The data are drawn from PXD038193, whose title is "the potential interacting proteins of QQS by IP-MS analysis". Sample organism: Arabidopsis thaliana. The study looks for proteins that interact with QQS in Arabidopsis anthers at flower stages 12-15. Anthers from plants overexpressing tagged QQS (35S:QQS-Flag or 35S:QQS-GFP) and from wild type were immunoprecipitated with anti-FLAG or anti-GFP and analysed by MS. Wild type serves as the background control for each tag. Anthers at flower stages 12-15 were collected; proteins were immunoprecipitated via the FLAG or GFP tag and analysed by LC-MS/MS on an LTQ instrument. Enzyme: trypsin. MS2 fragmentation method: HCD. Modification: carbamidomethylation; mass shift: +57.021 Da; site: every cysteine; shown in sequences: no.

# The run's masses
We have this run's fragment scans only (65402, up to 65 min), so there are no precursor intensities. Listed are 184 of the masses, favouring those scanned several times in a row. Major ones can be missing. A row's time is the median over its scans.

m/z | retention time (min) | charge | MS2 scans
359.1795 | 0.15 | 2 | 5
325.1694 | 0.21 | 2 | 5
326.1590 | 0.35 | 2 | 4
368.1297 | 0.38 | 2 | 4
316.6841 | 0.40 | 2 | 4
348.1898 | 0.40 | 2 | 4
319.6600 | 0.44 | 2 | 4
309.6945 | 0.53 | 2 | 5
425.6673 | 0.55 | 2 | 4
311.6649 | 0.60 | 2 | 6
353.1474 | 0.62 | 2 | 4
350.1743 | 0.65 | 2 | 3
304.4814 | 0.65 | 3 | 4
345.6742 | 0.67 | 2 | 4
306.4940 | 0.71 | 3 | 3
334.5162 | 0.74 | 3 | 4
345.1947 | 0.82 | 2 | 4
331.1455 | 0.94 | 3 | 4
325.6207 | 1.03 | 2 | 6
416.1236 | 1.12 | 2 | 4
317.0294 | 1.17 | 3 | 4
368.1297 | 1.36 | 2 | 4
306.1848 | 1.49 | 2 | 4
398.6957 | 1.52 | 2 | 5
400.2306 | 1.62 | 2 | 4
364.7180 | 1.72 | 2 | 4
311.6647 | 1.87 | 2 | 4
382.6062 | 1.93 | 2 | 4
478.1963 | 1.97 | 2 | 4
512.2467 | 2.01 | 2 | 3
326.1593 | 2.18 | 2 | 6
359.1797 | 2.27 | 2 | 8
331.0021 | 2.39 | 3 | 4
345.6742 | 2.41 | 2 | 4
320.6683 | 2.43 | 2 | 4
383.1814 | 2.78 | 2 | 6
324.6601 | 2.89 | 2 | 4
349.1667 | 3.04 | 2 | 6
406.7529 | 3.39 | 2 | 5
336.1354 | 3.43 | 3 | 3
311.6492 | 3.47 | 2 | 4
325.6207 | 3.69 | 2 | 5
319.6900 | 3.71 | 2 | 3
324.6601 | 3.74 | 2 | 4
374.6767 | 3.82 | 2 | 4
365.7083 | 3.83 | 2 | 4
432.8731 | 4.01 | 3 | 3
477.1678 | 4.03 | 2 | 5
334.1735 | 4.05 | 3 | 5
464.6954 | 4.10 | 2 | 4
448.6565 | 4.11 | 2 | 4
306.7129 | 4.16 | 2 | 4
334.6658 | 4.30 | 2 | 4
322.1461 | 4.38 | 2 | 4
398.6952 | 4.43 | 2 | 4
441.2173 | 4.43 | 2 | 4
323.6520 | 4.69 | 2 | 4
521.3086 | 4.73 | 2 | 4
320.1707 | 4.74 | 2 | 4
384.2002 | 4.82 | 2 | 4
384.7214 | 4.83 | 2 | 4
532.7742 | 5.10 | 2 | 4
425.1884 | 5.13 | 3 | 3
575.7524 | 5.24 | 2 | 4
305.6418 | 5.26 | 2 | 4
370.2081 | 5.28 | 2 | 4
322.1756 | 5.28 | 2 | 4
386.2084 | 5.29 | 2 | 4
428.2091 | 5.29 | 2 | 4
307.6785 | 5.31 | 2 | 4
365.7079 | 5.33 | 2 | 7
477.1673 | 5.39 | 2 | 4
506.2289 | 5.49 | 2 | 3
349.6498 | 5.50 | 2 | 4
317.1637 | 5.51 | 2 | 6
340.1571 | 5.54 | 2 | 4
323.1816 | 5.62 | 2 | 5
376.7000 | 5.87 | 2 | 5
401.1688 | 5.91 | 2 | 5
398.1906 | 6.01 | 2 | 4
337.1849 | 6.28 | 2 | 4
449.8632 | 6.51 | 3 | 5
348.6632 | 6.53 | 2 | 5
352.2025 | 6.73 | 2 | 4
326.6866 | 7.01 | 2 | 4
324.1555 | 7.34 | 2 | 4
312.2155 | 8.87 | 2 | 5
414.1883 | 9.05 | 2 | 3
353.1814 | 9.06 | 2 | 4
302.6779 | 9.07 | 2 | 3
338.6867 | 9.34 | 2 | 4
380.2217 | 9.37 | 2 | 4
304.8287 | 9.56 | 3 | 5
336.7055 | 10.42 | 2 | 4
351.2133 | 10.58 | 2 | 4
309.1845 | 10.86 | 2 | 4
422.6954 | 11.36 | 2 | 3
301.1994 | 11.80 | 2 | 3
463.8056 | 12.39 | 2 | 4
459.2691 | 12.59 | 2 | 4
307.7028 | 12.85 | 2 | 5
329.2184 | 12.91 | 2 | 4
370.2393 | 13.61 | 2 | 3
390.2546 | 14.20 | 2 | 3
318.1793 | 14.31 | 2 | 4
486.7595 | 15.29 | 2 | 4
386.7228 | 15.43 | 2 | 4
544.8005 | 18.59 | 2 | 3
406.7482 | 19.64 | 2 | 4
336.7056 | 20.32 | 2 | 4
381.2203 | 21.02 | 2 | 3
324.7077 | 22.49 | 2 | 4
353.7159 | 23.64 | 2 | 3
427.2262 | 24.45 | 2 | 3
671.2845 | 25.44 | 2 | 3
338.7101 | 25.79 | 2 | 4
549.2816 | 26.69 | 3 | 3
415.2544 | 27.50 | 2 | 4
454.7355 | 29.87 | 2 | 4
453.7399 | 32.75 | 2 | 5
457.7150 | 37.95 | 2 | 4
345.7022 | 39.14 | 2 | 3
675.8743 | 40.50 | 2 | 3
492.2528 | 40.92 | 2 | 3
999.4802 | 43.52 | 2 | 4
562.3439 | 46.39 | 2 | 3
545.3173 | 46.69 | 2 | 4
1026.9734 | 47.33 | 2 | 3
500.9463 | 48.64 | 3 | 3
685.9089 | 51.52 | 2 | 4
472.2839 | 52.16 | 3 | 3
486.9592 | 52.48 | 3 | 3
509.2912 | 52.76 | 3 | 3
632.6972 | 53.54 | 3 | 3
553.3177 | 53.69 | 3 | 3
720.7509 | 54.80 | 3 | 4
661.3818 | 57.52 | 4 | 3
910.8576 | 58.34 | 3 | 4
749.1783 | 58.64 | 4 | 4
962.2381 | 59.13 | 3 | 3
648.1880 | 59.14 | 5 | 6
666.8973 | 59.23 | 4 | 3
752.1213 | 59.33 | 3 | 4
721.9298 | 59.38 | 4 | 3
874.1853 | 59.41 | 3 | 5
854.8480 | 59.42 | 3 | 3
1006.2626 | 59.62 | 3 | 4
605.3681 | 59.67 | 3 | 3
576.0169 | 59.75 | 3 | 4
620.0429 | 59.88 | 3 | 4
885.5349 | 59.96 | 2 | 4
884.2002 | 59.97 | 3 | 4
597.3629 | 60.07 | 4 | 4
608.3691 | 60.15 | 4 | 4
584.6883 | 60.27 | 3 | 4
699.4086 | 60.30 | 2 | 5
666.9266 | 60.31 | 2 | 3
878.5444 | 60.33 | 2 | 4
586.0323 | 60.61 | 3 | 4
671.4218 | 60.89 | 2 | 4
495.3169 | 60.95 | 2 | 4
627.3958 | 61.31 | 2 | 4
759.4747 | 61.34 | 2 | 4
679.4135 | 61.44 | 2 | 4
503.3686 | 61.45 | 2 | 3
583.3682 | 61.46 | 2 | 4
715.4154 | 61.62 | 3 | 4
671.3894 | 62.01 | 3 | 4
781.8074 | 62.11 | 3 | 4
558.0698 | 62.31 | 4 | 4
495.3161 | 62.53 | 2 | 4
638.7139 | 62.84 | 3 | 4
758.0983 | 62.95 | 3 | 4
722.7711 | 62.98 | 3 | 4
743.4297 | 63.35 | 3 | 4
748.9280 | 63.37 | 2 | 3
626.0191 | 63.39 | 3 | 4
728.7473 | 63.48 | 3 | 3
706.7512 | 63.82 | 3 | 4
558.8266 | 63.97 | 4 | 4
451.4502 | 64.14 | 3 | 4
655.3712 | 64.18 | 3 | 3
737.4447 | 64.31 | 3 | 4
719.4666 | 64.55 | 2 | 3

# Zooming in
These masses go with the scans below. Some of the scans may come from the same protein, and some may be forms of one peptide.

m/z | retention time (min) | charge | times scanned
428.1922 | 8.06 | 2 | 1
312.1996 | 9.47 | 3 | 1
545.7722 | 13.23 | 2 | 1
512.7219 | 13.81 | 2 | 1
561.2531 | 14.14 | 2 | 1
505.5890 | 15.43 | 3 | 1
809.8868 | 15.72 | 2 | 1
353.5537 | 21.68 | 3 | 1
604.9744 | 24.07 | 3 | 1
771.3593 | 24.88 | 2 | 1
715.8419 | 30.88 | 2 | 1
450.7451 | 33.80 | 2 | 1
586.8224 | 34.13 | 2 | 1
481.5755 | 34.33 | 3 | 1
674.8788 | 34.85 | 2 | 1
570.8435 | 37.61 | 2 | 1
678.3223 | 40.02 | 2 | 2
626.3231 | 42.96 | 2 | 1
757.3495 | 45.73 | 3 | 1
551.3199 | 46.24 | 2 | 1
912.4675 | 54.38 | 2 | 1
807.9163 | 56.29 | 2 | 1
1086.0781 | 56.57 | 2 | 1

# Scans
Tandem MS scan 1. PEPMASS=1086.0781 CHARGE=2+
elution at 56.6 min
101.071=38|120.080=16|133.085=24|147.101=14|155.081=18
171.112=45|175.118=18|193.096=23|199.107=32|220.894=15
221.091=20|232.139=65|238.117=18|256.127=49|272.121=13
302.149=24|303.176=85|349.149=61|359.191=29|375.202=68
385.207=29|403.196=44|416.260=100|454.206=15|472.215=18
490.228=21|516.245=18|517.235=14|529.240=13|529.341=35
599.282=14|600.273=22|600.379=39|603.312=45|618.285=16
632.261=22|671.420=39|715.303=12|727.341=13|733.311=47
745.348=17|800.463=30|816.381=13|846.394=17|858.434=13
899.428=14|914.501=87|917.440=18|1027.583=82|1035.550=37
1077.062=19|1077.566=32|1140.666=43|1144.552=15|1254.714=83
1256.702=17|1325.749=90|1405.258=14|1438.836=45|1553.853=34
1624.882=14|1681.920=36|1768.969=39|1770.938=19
Putative peptide: TPGFSGADLANLLNEAAILAGR, probability 0.99
Source protein: ATP-dependent zinc metalloprotease FTSH 2, chloroplastic (FTSH2, O80860) (or a close relative)
Peak annotations: 120.080 imm F | 155.081 int. PG | 171.112 a2 | 175.118 y1 | 199.107 b2 | 232.139 y2 | 238.117 b3-H2O | 256.127 b3 | 272.121 int. EAA | 302.149 int. PGF | 303.176 y3 | 349.149 int. GFSG | 375.202 a4 | 385.207 int. EAAI | 403.196 b4 | 416.260 y4 | 472.215 b5-H2O | 490.228 b5 | 517.235 int. PGFSGA | 529.240 b6-H2O | 529.341 y5 | 600.273 b7-H2O | 600.379 y6 | 618.285 b7 | 671.420 y7 | 715.303 b8-H2O | 733.311 b8 | 800.463 y8 | 846.394 b9 | 899.428 b10-H2O | 914.501 y9 | 917.440 b10 | 1027.583 y10 | 1035.550 y21 2+ | 1077.062 parent-H2O 2+ | 1077.566 parent-NH3 2+ | 1140.666 y11 | 1144.552 b12 | 1254.714 y12 | 1325.749 y13 | 1438.836 y14 | 1553.853 y15 | 1624.882 y16 | 1681.920 y17 | 1768.969 y18

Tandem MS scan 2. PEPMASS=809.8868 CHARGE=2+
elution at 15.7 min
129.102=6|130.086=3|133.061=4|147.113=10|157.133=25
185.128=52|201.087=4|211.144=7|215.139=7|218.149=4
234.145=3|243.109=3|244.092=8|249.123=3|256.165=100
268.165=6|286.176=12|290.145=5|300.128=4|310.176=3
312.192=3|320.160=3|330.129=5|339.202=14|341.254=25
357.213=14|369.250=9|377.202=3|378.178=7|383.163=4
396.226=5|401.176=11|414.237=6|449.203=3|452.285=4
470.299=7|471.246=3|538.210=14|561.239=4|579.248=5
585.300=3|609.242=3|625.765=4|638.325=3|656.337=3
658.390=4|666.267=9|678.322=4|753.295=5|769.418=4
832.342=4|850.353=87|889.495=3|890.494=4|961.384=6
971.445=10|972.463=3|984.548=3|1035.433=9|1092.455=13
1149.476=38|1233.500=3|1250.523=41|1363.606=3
Putative peptide: LAAITGGGQPSGACCAK, probability 0.99
Source protein: At1g66850 (At1g66850, Q9C9N7)
Peak annotations: 129.102 y1-H2O | 130.086 y1-NH3 | 147.113 y1 | 157.133 a2 | 185.128 b2 | 215.139 int. IT | 218.149 y2 | 243.109 int. GGQ | 256.165 b3 | 268.165 int. AIT-H2O | 286.176 int. AIT | 300.128 int. GGGQ | 341.254 a4 | 357.213 int. AAIT | 369.250 b4 | 378.178 y3 | 452.285 b5-H2O | 470.299 b5 | 538.210 y4 | 609.242 y5 | 625.765 y13 2+ | 666.267 y6 | 753.295 y7 | 769.418 b9 | 832.342 y8-H2O | 850.353 y8 | 961.384 y9-NH3 | 1035.433 y10 | 1092.455 y11 | 1149.476 y12 | 1233.500 y13-NH3 | 1250.523 y13 | 1363.606 y14

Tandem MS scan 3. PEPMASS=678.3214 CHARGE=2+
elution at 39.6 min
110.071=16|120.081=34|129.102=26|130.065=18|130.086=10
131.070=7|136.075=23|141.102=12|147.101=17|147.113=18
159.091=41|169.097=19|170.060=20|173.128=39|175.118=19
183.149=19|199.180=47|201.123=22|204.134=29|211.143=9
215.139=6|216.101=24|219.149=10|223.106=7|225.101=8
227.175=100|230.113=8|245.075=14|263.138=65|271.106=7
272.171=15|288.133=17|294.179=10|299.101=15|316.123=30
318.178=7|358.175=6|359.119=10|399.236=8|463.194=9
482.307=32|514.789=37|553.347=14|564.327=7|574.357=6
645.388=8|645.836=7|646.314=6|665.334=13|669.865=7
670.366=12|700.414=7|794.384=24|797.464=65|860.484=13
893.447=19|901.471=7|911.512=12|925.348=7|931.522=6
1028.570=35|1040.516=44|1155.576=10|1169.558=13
Putative peptide: WEFVENQTFR, probability 0.99
Source protein: AAA-ATPase At1g43910 (At1g43910, Q9LP11)
Peak annotations: 120.081 imm F | 159.091 imm W | 175.118 y1 | 288.133 a2 | 463.194 b3 | 665.334 y5 | 794.384 y6 | 893.447 y7 | 1040.516 y8 | 1169.558 y9

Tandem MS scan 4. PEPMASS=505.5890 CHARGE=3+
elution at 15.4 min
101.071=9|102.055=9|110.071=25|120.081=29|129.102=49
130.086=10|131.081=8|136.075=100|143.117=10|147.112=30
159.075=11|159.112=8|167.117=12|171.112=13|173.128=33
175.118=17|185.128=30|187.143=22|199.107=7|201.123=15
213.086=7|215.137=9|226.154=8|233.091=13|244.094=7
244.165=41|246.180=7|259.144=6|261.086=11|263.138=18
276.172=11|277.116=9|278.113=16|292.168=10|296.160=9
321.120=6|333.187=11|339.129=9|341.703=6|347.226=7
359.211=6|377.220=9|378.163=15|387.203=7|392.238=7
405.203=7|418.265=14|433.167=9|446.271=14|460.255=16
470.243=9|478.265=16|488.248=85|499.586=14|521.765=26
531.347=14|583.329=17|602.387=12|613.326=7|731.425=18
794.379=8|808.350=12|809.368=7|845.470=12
Putative peptide: QGTSVGSSEVHLSAR, probability 0.90
Source protein: Xanthine dehydrogenase 1 (XDH1, Q8GUQ8)
Peak annotations: 101.071 a1 | 102.055 imm E | 110.071 imm H | 175.118 y1 | 292.168 y5 2+ | 333.187 y3 | 341.703 y6 2+ | 446.271 y4 | 499.586 parent-H2O 3+ | 521.765 y10 2+ | 583.329 y5

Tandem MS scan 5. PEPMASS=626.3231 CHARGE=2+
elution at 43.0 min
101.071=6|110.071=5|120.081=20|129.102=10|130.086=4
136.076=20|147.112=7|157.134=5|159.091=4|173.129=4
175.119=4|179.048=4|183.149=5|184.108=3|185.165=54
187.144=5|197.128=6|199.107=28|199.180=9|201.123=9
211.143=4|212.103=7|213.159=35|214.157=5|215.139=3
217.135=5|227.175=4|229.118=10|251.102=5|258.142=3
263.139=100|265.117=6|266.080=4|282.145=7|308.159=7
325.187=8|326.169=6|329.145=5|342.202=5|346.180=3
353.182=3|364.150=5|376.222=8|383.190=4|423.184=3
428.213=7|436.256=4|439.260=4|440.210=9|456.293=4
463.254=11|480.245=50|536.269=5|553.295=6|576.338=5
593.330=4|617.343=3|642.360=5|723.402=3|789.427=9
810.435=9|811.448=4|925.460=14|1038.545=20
Putative peptide: EYAVFADIAPR, probability 0.90
Source protein: Centromere/kinetochore protein zw10 homolog (ZW10, O48626)
Peak annotations: 120.081 imm F | 136.076 imm Y | 175.119 y1 | 265.117 a2 | 364.150 b3 | 456.293 y4 | 642.360 y6 | 789.427 y7
Probable co-eluting peptide: VLLDSFISTQK [z=2] - 147.112 y1 | 213.159 b2 | 376.222 y3 | 463.254 y4 | 576.338 y5 | 723.402 y6 | 810.435 y7 | 925.460 y8 | 1038.545 y9

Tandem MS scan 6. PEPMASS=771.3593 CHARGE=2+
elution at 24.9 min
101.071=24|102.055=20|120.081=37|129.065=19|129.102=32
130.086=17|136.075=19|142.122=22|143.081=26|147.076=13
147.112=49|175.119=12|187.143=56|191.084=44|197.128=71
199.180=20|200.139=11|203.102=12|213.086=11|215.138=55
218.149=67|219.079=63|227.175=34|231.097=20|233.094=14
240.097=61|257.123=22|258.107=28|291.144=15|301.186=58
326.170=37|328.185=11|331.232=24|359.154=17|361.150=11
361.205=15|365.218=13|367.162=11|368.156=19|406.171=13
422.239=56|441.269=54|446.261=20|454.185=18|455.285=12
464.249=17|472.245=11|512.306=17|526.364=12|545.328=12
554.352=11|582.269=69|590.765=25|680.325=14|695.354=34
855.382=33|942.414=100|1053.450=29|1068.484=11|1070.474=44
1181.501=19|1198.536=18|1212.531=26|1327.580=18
Putative peptide: LTEQQSCLCGFAK, probability 0.99
Source protein: At1g66850 (At1g66850, Q9C9N7)
Peak annotations: 101.071 imm Q | 102.055 imm E | 120.081 imm F | 129.102 y1-H2O | 130.086 y1-NH3 | 147.112 y1 | 187.143 a2 | 197.128 b2-H2O | 200.139 y2-H2O | 203.102 int. TE-CO | 213.086 int. TE-H2O | 215.138 b2 | 218.149 y2 | 231.097 int. TE | 240.097 int. EQ-H2O | 257.123 int. QQ | 258.107 int. EQ | 326.170 b3-H2O | 359.154 int. TEQ | 361.150 int. SCL | 365.218 y3 | 422.239 y4 | 582.269 y5 | 590.765 y10-H2O 2+ | 695.354 y6 | 855.382 y7 | 942.414 y8 | 1053.450 y9-NH3 | 1070.474 y9 | 1181.501 y10-NH3 | 1198.536 y10 | 1327.580 y11
Probable co-eluting peptide: SMLGSDSSVTDYPGK [z=2] - 219.079 b2 | 301.186 y3 | 464.249 y4 | 680.325 y6 | 1068.484 y10 | 1212.531 y12

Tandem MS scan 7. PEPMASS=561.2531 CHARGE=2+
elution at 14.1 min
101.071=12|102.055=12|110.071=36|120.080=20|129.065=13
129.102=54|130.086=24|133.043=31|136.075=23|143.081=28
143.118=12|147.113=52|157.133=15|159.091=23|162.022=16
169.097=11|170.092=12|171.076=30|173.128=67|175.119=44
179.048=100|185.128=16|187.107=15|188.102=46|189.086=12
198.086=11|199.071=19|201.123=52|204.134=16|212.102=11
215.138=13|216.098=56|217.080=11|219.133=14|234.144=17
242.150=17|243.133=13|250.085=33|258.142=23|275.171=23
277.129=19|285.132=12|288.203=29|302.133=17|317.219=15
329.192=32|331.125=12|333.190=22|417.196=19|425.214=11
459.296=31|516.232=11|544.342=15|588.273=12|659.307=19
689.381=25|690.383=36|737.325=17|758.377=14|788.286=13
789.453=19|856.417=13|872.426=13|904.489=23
Putative peptide: TSVHYAVNAC, probability 0.99
Source protein: Xanthine dehydrogenase 1 (XDH1, Q8GUQ8)
Peak annotations: 110.071 imm H | 133.043 imm C(cam) | 136.075 imm Y | 171.076 b2-H2O | 179.048 y1 | 189.086 b2 | 250.085 y2 | 425.214 b4 | 588.273 b5 | 659.307 b6 | 758.377 b7 | 872.426 b8

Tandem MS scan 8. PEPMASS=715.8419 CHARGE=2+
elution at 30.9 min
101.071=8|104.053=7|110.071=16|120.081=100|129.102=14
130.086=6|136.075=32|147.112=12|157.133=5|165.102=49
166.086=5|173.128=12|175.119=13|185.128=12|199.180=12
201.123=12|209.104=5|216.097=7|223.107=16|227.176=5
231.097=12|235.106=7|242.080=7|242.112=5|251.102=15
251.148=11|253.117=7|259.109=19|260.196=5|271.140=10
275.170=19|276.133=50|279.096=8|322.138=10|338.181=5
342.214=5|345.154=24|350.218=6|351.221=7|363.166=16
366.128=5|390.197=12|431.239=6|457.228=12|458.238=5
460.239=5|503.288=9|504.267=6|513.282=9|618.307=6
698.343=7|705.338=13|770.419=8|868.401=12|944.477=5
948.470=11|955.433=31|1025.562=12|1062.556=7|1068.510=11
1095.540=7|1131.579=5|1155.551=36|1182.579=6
Putative peptide: FQSISYSDIDGAK, probability 0.99
Source protein: Xanthine dehydrogenase 1 (XDH1, Q8GUQ8) (or a close relative)
Peak annotations: 101.071 imm Q | 120.081 imm F | 129.102 y1-H2O | 130.086 y1-NH3 | 136.075 imm Y | 147.112 y1 | 201.123 y2-NH3 | 216.097 int. QS | 223.107 int. SY-CO | 251.102 int. SY | 259.109 b2-NH3 | 275.170 y3 | 276.133 b2 | 345.154 b3-H2O | 363.166 b3 | 366.128 int. YSD | 390.197 y4 | 458.238 b4-H2O | 618.307 y6 | 705.338 y7 | 868.401 y8 | 955.433 y9 | 1068.510 y10 | 1155.551 y11

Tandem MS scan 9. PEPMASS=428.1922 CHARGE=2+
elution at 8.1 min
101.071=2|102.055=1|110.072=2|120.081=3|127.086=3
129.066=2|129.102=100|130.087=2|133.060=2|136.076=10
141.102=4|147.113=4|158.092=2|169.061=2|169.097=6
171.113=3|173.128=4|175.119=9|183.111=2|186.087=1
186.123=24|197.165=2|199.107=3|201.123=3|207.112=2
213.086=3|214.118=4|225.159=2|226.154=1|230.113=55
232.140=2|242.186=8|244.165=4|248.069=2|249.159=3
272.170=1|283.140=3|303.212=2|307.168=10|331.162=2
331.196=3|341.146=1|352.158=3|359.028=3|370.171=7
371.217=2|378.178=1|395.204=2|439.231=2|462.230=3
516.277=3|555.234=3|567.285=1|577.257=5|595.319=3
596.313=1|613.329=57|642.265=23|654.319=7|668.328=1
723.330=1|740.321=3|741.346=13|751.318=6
Putative peptide: NVSCYGR, probability 0.99
Source protein: Sucrose-phosphate synthase 1 (SPS1, Q94BT0)
Peak annotations: 136.076 imm Y | 158.092 y1-NH3 | 175.119 y1 | 186.123 a2 | 214.118 b2 | 232.140 y2 | 283.140 b3-H2O | 378.178 y3-NH3 | 395.204 y3 | 555.234 y4 | 642.265 y5 | 723.330 y6-H2O

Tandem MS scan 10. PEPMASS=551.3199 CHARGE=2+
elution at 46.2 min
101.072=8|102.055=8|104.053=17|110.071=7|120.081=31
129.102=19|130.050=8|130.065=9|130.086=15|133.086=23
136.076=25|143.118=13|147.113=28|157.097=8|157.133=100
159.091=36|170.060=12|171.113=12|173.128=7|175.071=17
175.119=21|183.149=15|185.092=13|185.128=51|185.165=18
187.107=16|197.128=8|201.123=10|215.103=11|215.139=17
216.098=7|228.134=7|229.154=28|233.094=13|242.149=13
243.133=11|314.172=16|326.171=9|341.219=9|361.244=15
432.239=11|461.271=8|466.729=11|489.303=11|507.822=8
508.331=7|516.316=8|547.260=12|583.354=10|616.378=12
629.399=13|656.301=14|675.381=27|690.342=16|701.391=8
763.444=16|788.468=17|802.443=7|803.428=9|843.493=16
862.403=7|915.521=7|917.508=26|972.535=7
Putative peptide: ALELWQTLK, probability 0.99
Source protein: Membrane steroid-binding protein 1 (MSBP1, Q9XFM6)
Peak annotations: 101.072 imm Q | 102.055 imm E | 129.102 y1-H2O | 130.086 y1-NH3 | 147.113 y1 | 157.133 a2 | 159.091 imm W | 185.128 b2 | 314.172 b3 | 361.244 y3 | 489.303 y4 | 675.381 y5 | 788.468 y6 | 917.508 y7
Probable co-eluting peptide: MEDVLEVLR [z=2] - 175.119 y1 | 516.316 y4 | 629.399 y5 | 843.493 y7 | 972.535 y8

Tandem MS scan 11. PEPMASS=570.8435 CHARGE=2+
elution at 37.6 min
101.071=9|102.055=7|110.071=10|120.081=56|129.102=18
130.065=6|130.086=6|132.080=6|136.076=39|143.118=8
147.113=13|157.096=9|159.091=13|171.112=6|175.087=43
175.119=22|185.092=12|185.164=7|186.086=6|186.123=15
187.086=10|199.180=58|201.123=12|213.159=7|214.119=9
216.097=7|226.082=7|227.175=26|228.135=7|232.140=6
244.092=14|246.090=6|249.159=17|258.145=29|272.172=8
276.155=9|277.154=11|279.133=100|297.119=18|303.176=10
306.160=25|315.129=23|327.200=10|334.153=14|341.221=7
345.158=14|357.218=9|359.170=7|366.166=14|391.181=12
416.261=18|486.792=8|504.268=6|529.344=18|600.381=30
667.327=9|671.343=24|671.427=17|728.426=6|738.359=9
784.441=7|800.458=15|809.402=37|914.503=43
Compared with scan 1, the neutral mass is about 1030.47 Da lighter. The peaks in common include scan 1's y1, y2, y3, y4, y5, y6, y8 and y9.
Putative peptide: LLNEAAILAGR, probability 0.99
Source protein: ATP-dependent zinc metalloprotease FTSH 2, chloroplastic (FTSH2, O80860) (or a close relative)
Peak annotations: 102.055 imm E | 175.119 y1 | 199.180 a2 | 227.175 b2 | 232.140 y2 | 297.119 int. NEA-H2O | 303.176 y3 | 315.129 int. NEA | 341.221 b3 | 416.261 y4 | 529.344 y5 | 600.381 y6 | 800.458 y8 | 914.503 y9

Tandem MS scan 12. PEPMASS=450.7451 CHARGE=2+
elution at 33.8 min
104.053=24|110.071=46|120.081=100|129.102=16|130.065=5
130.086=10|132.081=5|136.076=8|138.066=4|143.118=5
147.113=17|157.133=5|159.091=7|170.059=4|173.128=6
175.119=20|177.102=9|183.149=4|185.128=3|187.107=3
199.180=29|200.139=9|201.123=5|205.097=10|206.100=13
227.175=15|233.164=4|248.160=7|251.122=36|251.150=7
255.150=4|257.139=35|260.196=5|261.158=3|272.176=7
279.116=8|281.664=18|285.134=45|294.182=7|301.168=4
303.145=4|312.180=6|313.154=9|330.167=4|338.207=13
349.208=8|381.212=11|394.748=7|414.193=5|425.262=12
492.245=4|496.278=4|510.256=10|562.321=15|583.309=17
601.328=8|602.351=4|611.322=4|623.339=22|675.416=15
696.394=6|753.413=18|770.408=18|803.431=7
Putative peptide: FGISFTTK, probability 0.99
Source protein: Xanthine dehydrogenase 1 (XDH1, Q8GUQ8) (or a close relative)
Peak annotations: 120.081 imm F | 129.102 y1-H2O | 130.086 y1-NH3 | 147.113 y1 | 177.102 a2 | 205.097 b2 | 248.160 y2 | 349.208 y3 | 496.278 y4 | 583.309 y5 | 696.394 y6 | 753.413 y7

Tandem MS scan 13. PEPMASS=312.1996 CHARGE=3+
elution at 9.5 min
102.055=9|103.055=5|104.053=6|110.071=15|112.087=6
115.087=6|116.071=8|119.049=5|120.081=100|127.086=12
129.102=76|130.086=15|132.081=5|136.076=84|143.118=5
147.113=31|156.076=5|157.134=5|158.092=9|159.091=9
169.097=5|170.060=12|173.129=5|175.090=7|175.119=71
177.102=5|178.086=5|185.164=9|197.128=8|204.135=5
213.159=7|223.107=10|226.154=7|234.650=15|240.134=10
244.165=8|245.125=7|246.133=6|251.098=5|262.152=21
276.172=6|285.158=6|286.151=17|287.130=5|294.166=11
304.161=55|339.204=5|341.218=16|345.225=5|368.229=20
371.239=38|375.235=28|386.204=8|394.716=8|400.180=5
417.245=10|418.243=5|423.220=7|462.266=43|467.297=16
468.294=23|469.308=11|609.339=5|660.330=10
Putative peptide: KPAAVPPVR, probability 0.99
Source protein: Sucrose-phosphate synthase 1 (SPS1, Q94BT0)
Peak annotations: 112.087 imm R-NH3 | 158.092 y1-NH3 | 175.119 y1 | 226.154 b2 | 234.650 y4 2+ | 368.229 b4 | 371.239 y3 | 467.297 b5 | 468.294 y4

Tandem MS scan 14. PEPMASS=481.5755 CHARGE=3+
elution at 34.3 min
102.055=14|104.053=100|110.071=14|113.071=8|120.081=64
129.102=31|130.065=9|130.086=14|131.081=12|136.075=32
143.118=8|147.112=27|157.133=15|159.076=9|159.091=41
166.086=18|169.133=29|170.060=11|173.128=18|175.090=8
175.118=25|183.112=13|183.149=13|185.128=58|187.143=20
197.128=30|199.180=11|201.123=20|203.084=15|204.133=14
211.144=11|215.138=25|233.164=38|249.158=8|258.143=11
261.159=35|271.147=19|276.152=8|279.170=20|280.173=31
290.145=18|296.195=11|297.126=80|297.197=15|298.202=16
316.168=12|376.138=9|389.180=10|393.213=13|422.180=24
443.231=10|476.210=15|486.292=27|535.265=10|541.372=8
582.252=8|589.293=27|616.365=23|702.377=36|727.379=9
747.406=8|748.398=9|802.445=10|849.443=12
Putative peptide: TDEHVLFDPIEK, probability 0.90
Source protein: AAA-ATPase At1g43910 (At1g43910, Q9LP11)
Peak annotations: 102.055 imm E | 110.071 imm H | 120.081 imm F | 129.102 y1-H2O | 130.086 y1-NH3 | 147.112 y1 | 258.143 y2-H2O | 276.152 y2 | 486.292 y4 | 582.252 b5 | 748.398 y6

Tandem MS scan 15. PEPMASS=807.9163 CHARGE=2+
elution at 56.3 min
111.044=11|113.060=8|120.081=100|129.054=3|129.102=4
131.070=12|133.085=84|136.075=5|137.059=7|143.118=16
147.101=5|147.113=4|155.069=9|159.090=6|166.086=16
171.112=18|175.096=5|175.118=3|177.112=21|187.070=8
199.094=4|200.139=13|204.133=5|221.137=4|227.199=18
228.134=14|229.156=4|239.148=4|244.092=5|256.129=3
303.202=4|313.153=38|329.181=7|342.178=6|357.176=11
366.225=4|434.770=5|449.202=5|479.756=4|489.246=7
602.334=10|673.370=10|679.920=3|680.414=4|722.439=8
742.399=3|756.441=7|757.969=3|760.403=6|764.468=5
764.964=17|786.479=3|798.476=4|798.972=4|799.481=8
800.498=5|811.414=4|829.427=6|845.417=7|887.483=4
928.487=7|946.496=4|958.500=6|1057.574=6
Putative peptide: AVGEPPFFLASSVFF, probability 0.99
Source protein: Xanthine dehydrogenase 1 (XDH1, Q8GUQ8)
Peak annotations: 120.081 imm F | 143.118 a2 | 166.086 y1 | 171.112 b2 | 200.139 a3 | 228.134 b3 | 313.153 y2 | 329.181 a4 | 342.178 int. PPF | 357.176 b4 | 489.246 int. PPFF | 602.334 int. PPFFL | 673.370 int. PPFFLA | 845.417 b8 | 958.500 b9

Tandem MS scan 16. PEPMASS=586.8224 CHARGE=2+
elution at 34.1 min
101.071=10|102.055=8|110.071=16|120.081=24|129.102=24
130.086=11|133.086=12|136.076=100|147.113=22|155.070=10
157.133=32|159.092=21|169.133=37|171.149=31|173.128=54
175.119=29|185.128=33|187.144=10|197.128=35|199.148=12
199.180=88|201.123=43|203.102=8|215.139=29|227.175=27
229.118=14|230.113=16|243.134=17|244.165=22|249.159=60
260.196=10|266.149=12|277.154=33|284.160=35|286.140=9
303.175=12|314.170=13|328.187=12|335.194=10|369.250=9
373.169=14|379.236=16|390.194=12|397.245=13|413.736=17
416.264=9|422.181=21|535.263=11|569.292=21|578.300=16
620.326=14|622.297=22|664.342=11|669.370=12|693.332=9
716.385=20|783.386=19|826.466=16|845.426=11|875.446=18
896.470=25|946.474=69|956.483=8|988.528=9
Putative peptide: LITENWIQR, probability 0.99
Source protein: Xanthine dehydrogenase 1 (XDH1, Q8GUQ8) (or a close relative)
Peak annotations: 101.071 imm Q | 102.055 imm E | 159.092 imm W | 175.119 y1 | 199.180 a2 | 227.175 b2 | 303.175 y2 | 416.264 y3 | 716.385 y5 | 845.426 y6 | 946.474 y7

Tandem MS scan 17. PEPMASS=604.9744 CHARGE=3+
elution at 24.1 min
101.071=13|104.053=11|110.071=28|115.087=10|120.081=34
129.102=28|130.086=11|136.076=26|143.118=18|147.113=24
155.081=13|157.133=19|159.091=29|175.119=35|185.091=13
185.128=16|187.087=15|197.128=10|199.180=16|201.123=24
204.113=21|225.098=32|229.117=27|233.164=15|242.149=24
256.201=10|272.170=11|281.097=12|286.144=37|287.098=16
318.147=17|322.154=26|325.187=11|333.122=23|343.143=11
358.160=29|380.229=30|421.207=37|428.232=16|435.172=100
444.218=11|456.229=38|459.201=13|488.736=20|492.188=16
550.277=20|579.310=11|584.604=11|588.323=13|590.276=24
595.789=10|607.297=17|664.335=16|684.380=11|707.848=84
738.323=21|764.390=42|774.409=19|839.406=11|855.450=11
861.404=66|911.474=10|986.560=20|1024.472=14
Putative peptide: GDIISDISTHGESTKPR, probability 0.99
Source protein: Sucrose-phosphate synthase 1 (SPS1, Q94BT0)
Peak annotations: 110.071 imm H | 175.119 y1 | 272.170 y2 | 286.144 b3 | 550.277 y10 2+ | 664.335 y12 2+ | 707.848 y13 2+ | 764.390 y14 2+ | 774.409 y7 | 911.474 y8

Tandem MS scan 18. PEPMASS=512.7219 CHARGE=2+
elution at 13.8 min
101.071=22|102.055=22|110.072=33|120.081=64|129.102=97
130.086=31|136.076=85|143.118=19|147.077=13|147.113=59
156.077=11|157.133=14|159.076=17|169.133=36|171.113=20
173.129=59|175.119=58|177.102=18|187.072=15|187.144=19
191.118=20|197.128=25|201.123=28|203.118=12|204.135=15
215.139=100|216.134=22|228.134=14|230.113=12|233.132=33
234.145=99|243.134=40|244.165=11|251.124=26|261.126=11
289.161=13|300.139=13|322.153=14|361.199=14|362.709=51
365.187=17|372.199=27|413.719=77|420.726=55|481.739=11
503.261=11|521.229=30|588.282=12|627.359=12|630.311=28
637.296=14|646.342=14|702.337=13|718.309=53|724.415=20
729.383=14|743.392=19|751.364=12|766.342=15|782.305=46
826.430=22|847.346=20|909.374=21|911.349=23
Putative peptide: LENM[+15.9949]CWR, probability 0.99
Source protein: Sucrose-phosphate synthase 1 (SPS1, Q94BT0) (or a close relative)
Peak annotations: 102.055 imm E | 175.119 y1 | 215.139 a2 | 243.134 b2 | 361.199 y2 | 521.229 y3 | 718.309 y5-CH4SO | 782.305 y5 | 847.346 y6-CH4SO | 911.349 y6

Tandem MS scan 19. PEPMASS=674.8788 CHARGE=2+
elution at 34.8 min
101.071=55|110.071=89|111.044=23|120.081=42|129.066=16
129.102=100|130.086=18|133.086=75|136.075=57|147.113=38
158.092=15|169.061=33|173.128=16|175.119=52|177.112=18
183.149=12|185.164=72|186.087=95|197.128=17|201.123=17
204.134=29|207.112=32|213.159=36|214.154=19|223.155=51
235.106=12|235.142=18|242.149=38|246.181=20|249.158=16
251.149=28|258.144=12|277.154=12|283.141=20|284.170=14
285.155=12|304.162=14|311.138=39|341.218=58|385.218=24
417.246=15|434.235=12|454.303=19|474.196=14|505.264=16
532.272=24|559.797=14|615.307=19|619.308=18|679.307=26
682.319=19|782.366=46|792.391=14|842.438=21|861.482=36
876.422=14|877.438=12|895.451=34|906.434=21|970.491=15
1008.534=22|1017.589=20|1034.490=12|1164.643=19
Putative peptide: VIQLIYNSGDVK, probability 0.99
Source protein: Nudix hydrolase 3 (NUDT3, Q8L831)
Peak annotations: 101.071 imm Q | 129.102 y1-H2O | 130.086 y1-NH3 | 136.075 imm Y | 147.113 y1 | 185.164 a2 | 213.159 b2 | 246.181 y2 | 341.218 b3 | 454.303 b4 | 505.264 y5 | 559.797 y10-H2O 2+ | 619.308 y6 | 782.366 y7 | 877.438 y8-H2O | 895.451 y8 | 1008.534 y9
Probable co-eluting peptide: SFKPNNSTIQNLM[+15.9949]DIER [z=3] - 175.119 y1 | 235.106 b2 | 304.162 y2 | 417.246 y3 | 532.272 y4 | 679.307 y5 | 792.391 y6 | 876.422 b8 | 906.434 y7 | 1034.490 y8

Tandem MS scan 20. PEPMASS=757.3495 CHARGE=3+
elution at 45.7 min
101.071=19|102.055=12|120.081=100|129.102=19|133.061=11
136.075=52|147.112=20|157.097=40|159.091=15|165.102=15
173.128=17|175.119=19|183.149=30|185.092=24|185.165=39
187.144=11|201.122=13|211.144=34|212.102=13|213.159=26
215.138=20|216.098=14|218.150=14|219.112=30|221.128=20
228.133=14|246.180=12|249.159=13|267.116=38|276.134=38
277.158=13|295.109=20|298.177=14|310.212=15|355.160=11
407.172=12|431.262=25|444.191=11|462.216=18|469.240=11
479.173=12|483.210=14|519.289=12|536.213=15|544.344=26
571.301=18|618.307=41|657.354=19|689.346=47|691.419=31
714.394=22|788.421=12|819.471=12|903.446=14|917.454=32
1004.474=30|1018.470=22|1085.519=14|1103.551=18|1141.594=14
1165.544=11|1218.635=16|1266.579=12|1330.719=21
Putative peptide: FQMEPNTGVTFDDVAGVDEAK, probability 0.99
Source protein: ATP-dependent zinc metalloprotease FTSH 2, chloroplastic (FTSH2, O80860) (or a close relative)
Peak annotations: 101.071 imm Q | 102.055 imm E | 120.081 imm F | 129.102 y1-H2O | 147.112 y1 | 201.122 y2-NH3 | 218.150 y2 | 228.133 int. VAG | 276.134 b2 | 407.172 b3 | 462.216 y4 | 469.240 int. PNTGV | 479.173 int. TFDD | 536.213 b4 | 618.307 y6 | 689.346 y7 | 788.421 y8 | 903.446 y9 | 1018.470 y10 | 1165.544 y11 | 1266.579 y12

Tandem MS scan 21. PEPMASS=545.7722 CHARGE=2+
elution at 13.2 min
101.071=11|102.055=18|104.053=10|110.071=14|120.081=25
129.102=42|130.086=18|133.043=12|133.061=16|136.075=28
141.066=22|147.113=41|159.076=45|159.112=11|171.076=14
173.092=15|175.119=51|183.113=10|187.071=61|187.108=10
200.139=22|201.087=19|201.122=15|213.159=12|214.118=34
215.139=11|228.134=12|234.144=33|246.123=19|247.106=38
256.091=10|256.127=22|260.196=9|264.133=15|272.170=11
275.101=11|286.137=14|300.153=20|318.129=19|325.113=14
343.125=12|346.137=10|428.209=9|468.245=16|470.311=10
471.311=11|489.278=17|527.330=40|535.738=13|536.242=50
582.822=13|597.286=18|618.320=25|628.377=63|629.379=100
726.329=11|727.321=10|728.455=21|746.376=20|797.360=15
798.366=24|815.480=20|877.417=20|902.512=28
Putative peptide: VNMQEGSGLR, probability 0.90
Source protein: Cytochrome P450 (At1g28430, A0A5S9W7A3)
Peak annotations: 101.071 imm Q | 102.055 imm E | 104.053 imm M | 175.119 y1 | 214.118 b2 | 489.278 y5 | 618.320 y6 | 746.376 y7 | 877.417 y8

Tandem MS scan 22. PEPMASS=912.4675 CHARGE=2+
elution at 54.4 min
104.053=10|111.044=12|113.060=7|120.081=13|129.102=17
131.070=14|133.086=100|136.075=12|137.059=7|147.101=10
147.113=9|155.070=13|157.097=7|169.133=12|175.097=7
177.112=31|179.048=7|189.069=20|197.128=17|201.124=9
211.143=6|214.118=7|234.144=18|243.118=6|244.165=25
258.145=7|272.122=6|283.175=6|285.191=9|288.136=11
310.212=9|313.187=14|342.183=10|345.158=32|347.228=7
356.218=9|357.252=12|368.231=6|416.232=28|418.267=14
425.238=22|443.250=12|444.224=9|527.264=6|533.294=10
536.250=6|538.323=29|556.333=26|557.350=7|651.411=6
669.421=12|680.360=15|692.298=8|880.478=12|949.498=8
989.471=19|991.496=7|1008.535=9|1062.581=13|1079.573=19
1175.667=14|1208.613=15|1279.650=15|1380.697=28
Putative peptide: MGVGVTAEAQSIFDALSK, probability 0.99
Source protein: AD domain-containing protein (At1g24050, A0A178WHV7)
Peak annotations: 104.053 imm M | 120.081 imm F | 129.102 y1-H2O | 147.113 y1 | 189.069 b2 | 214.118 int. GVG | 234.144 y2 | 258.145 int. GVT | 272.122 int. AEA | 288.136 b3 | 313.187 int. GVGV | 345.158 b4 | 347.228 y3 | 416.232 a5 | 418.267 y4 | 444.224 b5 | 527.264 b6-H2O | 533.294 y5 | 680.360 y6 | 880.478 y8 | 1008.535 y9 | 1079.573 y10 | 1208.613 y11 | 1279.650 y12 | 1380.697 y13

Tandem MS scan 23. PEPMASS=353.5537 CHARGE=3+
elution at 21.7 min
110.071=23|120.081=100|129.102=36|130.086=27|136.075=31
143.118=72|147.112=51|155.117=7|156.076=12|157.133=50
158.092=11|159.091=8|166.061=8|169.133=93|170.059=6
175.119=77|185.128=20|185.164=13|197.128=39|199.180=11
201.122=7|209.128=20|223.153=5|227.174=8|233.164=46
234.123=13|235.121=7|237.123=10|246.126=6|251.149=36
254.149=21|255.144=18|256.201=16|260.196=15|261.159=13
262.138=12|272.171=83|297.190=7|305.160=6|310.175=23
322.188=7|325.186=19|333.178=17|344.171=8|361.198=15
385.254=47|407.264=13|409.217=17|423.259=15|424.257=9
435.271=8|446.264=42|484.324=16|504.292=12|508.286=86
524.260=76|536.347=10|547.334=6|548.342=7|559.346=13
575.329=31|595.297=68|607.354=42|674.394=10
Putative peptide: LHPVGAVLPR, probability 0.99
Source protein: Cytochrome P450 (At1g28430, A0A5S9W7A3)
Peak annotations: 110.071 imm H | 158.092 y1-NH3 | 175.119 y1 | 223.153 a2 | 251.149 b2 | 254.149 int. PVG | 255.144 y2-NH3 | 272.171 y2 | 325.186 int. PVGA | 385.254 y3 | 424.257 int. PVGAV | 484.324 y4 | 504.292 b5 | 547.334 a6 | 575.329 b6 | 674.394 b7

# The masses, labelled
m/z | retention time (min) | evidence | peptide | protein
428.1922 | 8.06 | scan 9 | NVSCYGR | SPS1
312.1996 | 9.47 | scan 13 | KPAAVPPVR | SPS1
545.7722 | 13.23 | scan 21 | VNMQEGSGLR | Cytochrome P450 (A0A5S9W7A3)
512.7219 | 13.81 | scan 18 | LENM[+15.9949]CWR | SPS1 (or a close relative)
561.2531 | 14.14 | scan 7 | TSVHYAVNAC | XDH1
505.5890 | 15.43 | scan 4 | QGTSVGSSEVHLSAR | XDH1
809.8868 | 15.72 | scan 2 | LAAITGGGQPSGACCAK | At1g66850 (Q9C9N7)
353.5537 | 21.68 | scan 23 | LHPVGAVLPR | Cytochrome P450 (A0A5S9W7A3)
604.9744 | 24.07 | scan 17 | GDIISDISTHGESTKPR | SPS1
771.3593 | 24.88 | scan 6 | LTEQQSCLCGFAK | At1g66850 (Q9C9N7)
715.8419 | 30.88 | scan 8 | FQSISYSDIDGAK | XDH1 (or a close relative)
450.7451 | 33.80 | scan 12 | FGISFTTK | XDH1 (or a close relative)
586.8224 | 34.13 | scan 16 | LITENWIQR | XDH1 (or a close relative)
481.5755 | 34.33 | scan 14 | TDEHVLFDPIEK | At1g43910
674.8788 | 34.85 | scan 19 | VIQLIYNSGDVK | NUDT3
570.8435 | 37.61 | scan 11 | LLNEAAILAGR | FTSH2 (or a close relative)
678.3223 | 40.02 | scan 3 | WEFVENQTFR | At1g43910
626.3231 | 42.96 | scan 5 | EYAVFADIAPR | ZW10
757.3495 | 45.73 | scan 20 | FQMEPNTGVTFDDVAGVDEAK | FTSH2 (or a close relative)
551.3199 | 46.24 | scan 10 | ALELWQTLK | MSBP1
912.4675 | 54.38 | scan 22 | MGVGVTAEAQSIFDALSK | AD domain-containing protein (A0A178WHV7)
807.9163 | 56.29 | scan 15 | AVGEPPFFLASSVFF | XDH1
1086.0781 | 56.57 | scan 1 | TPGFSGADLANLLNEAAILAGR | FTSH2 (or a close relative)

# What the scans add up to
- Scans 1, 11 and 20: 3 peptides of ATP-dependent zinc metalloprotease FTSH 2, chloroplastic (FTSH2, O80860). These scans cover residues 216-236 and 428-449 of its 695 residues. Each could also come from a close relative.
- Scans 2 and 6: 2 peptides of At1g66850 (At1g66850, Q9C9N7). These scans cover residues 46-75 of its 102 residues.
- Scans 3 and 14: 2 peptides of AAA-ATPase At1g43910 (At1g43910, Q9LP11). These scans cover residues 68-77 and 402-413 of its 475 residues.
- Scans 4, 7, 8, 12, 15 and 16: 6 peptides of Xanthine dehydrogenase 1 (XDH1, Q8GUQ8). These scans cover residues 74-83, 222-234, 594-608, 950-958, 1034-1041 and 1294-1308 of its 1361 residues. 3 of the peptides could also come from a close relative.
- Scans 9, 13, 17 and 18: 4 peptides of Sucrose-phosphate synthase 1 (SPS1, Q94BT0). These scans cover residues 77-83, 130-146, 416-422 and 910-918 of its 1043 residues. 1 of the peptides could also come from a close relative.
- Scans 21 and 23: 2 peptides of Cytochrome P450 (At1g28430, A0A5S9W7A3). These scans cover residues 370-379 and 482-491 of its 521 residues.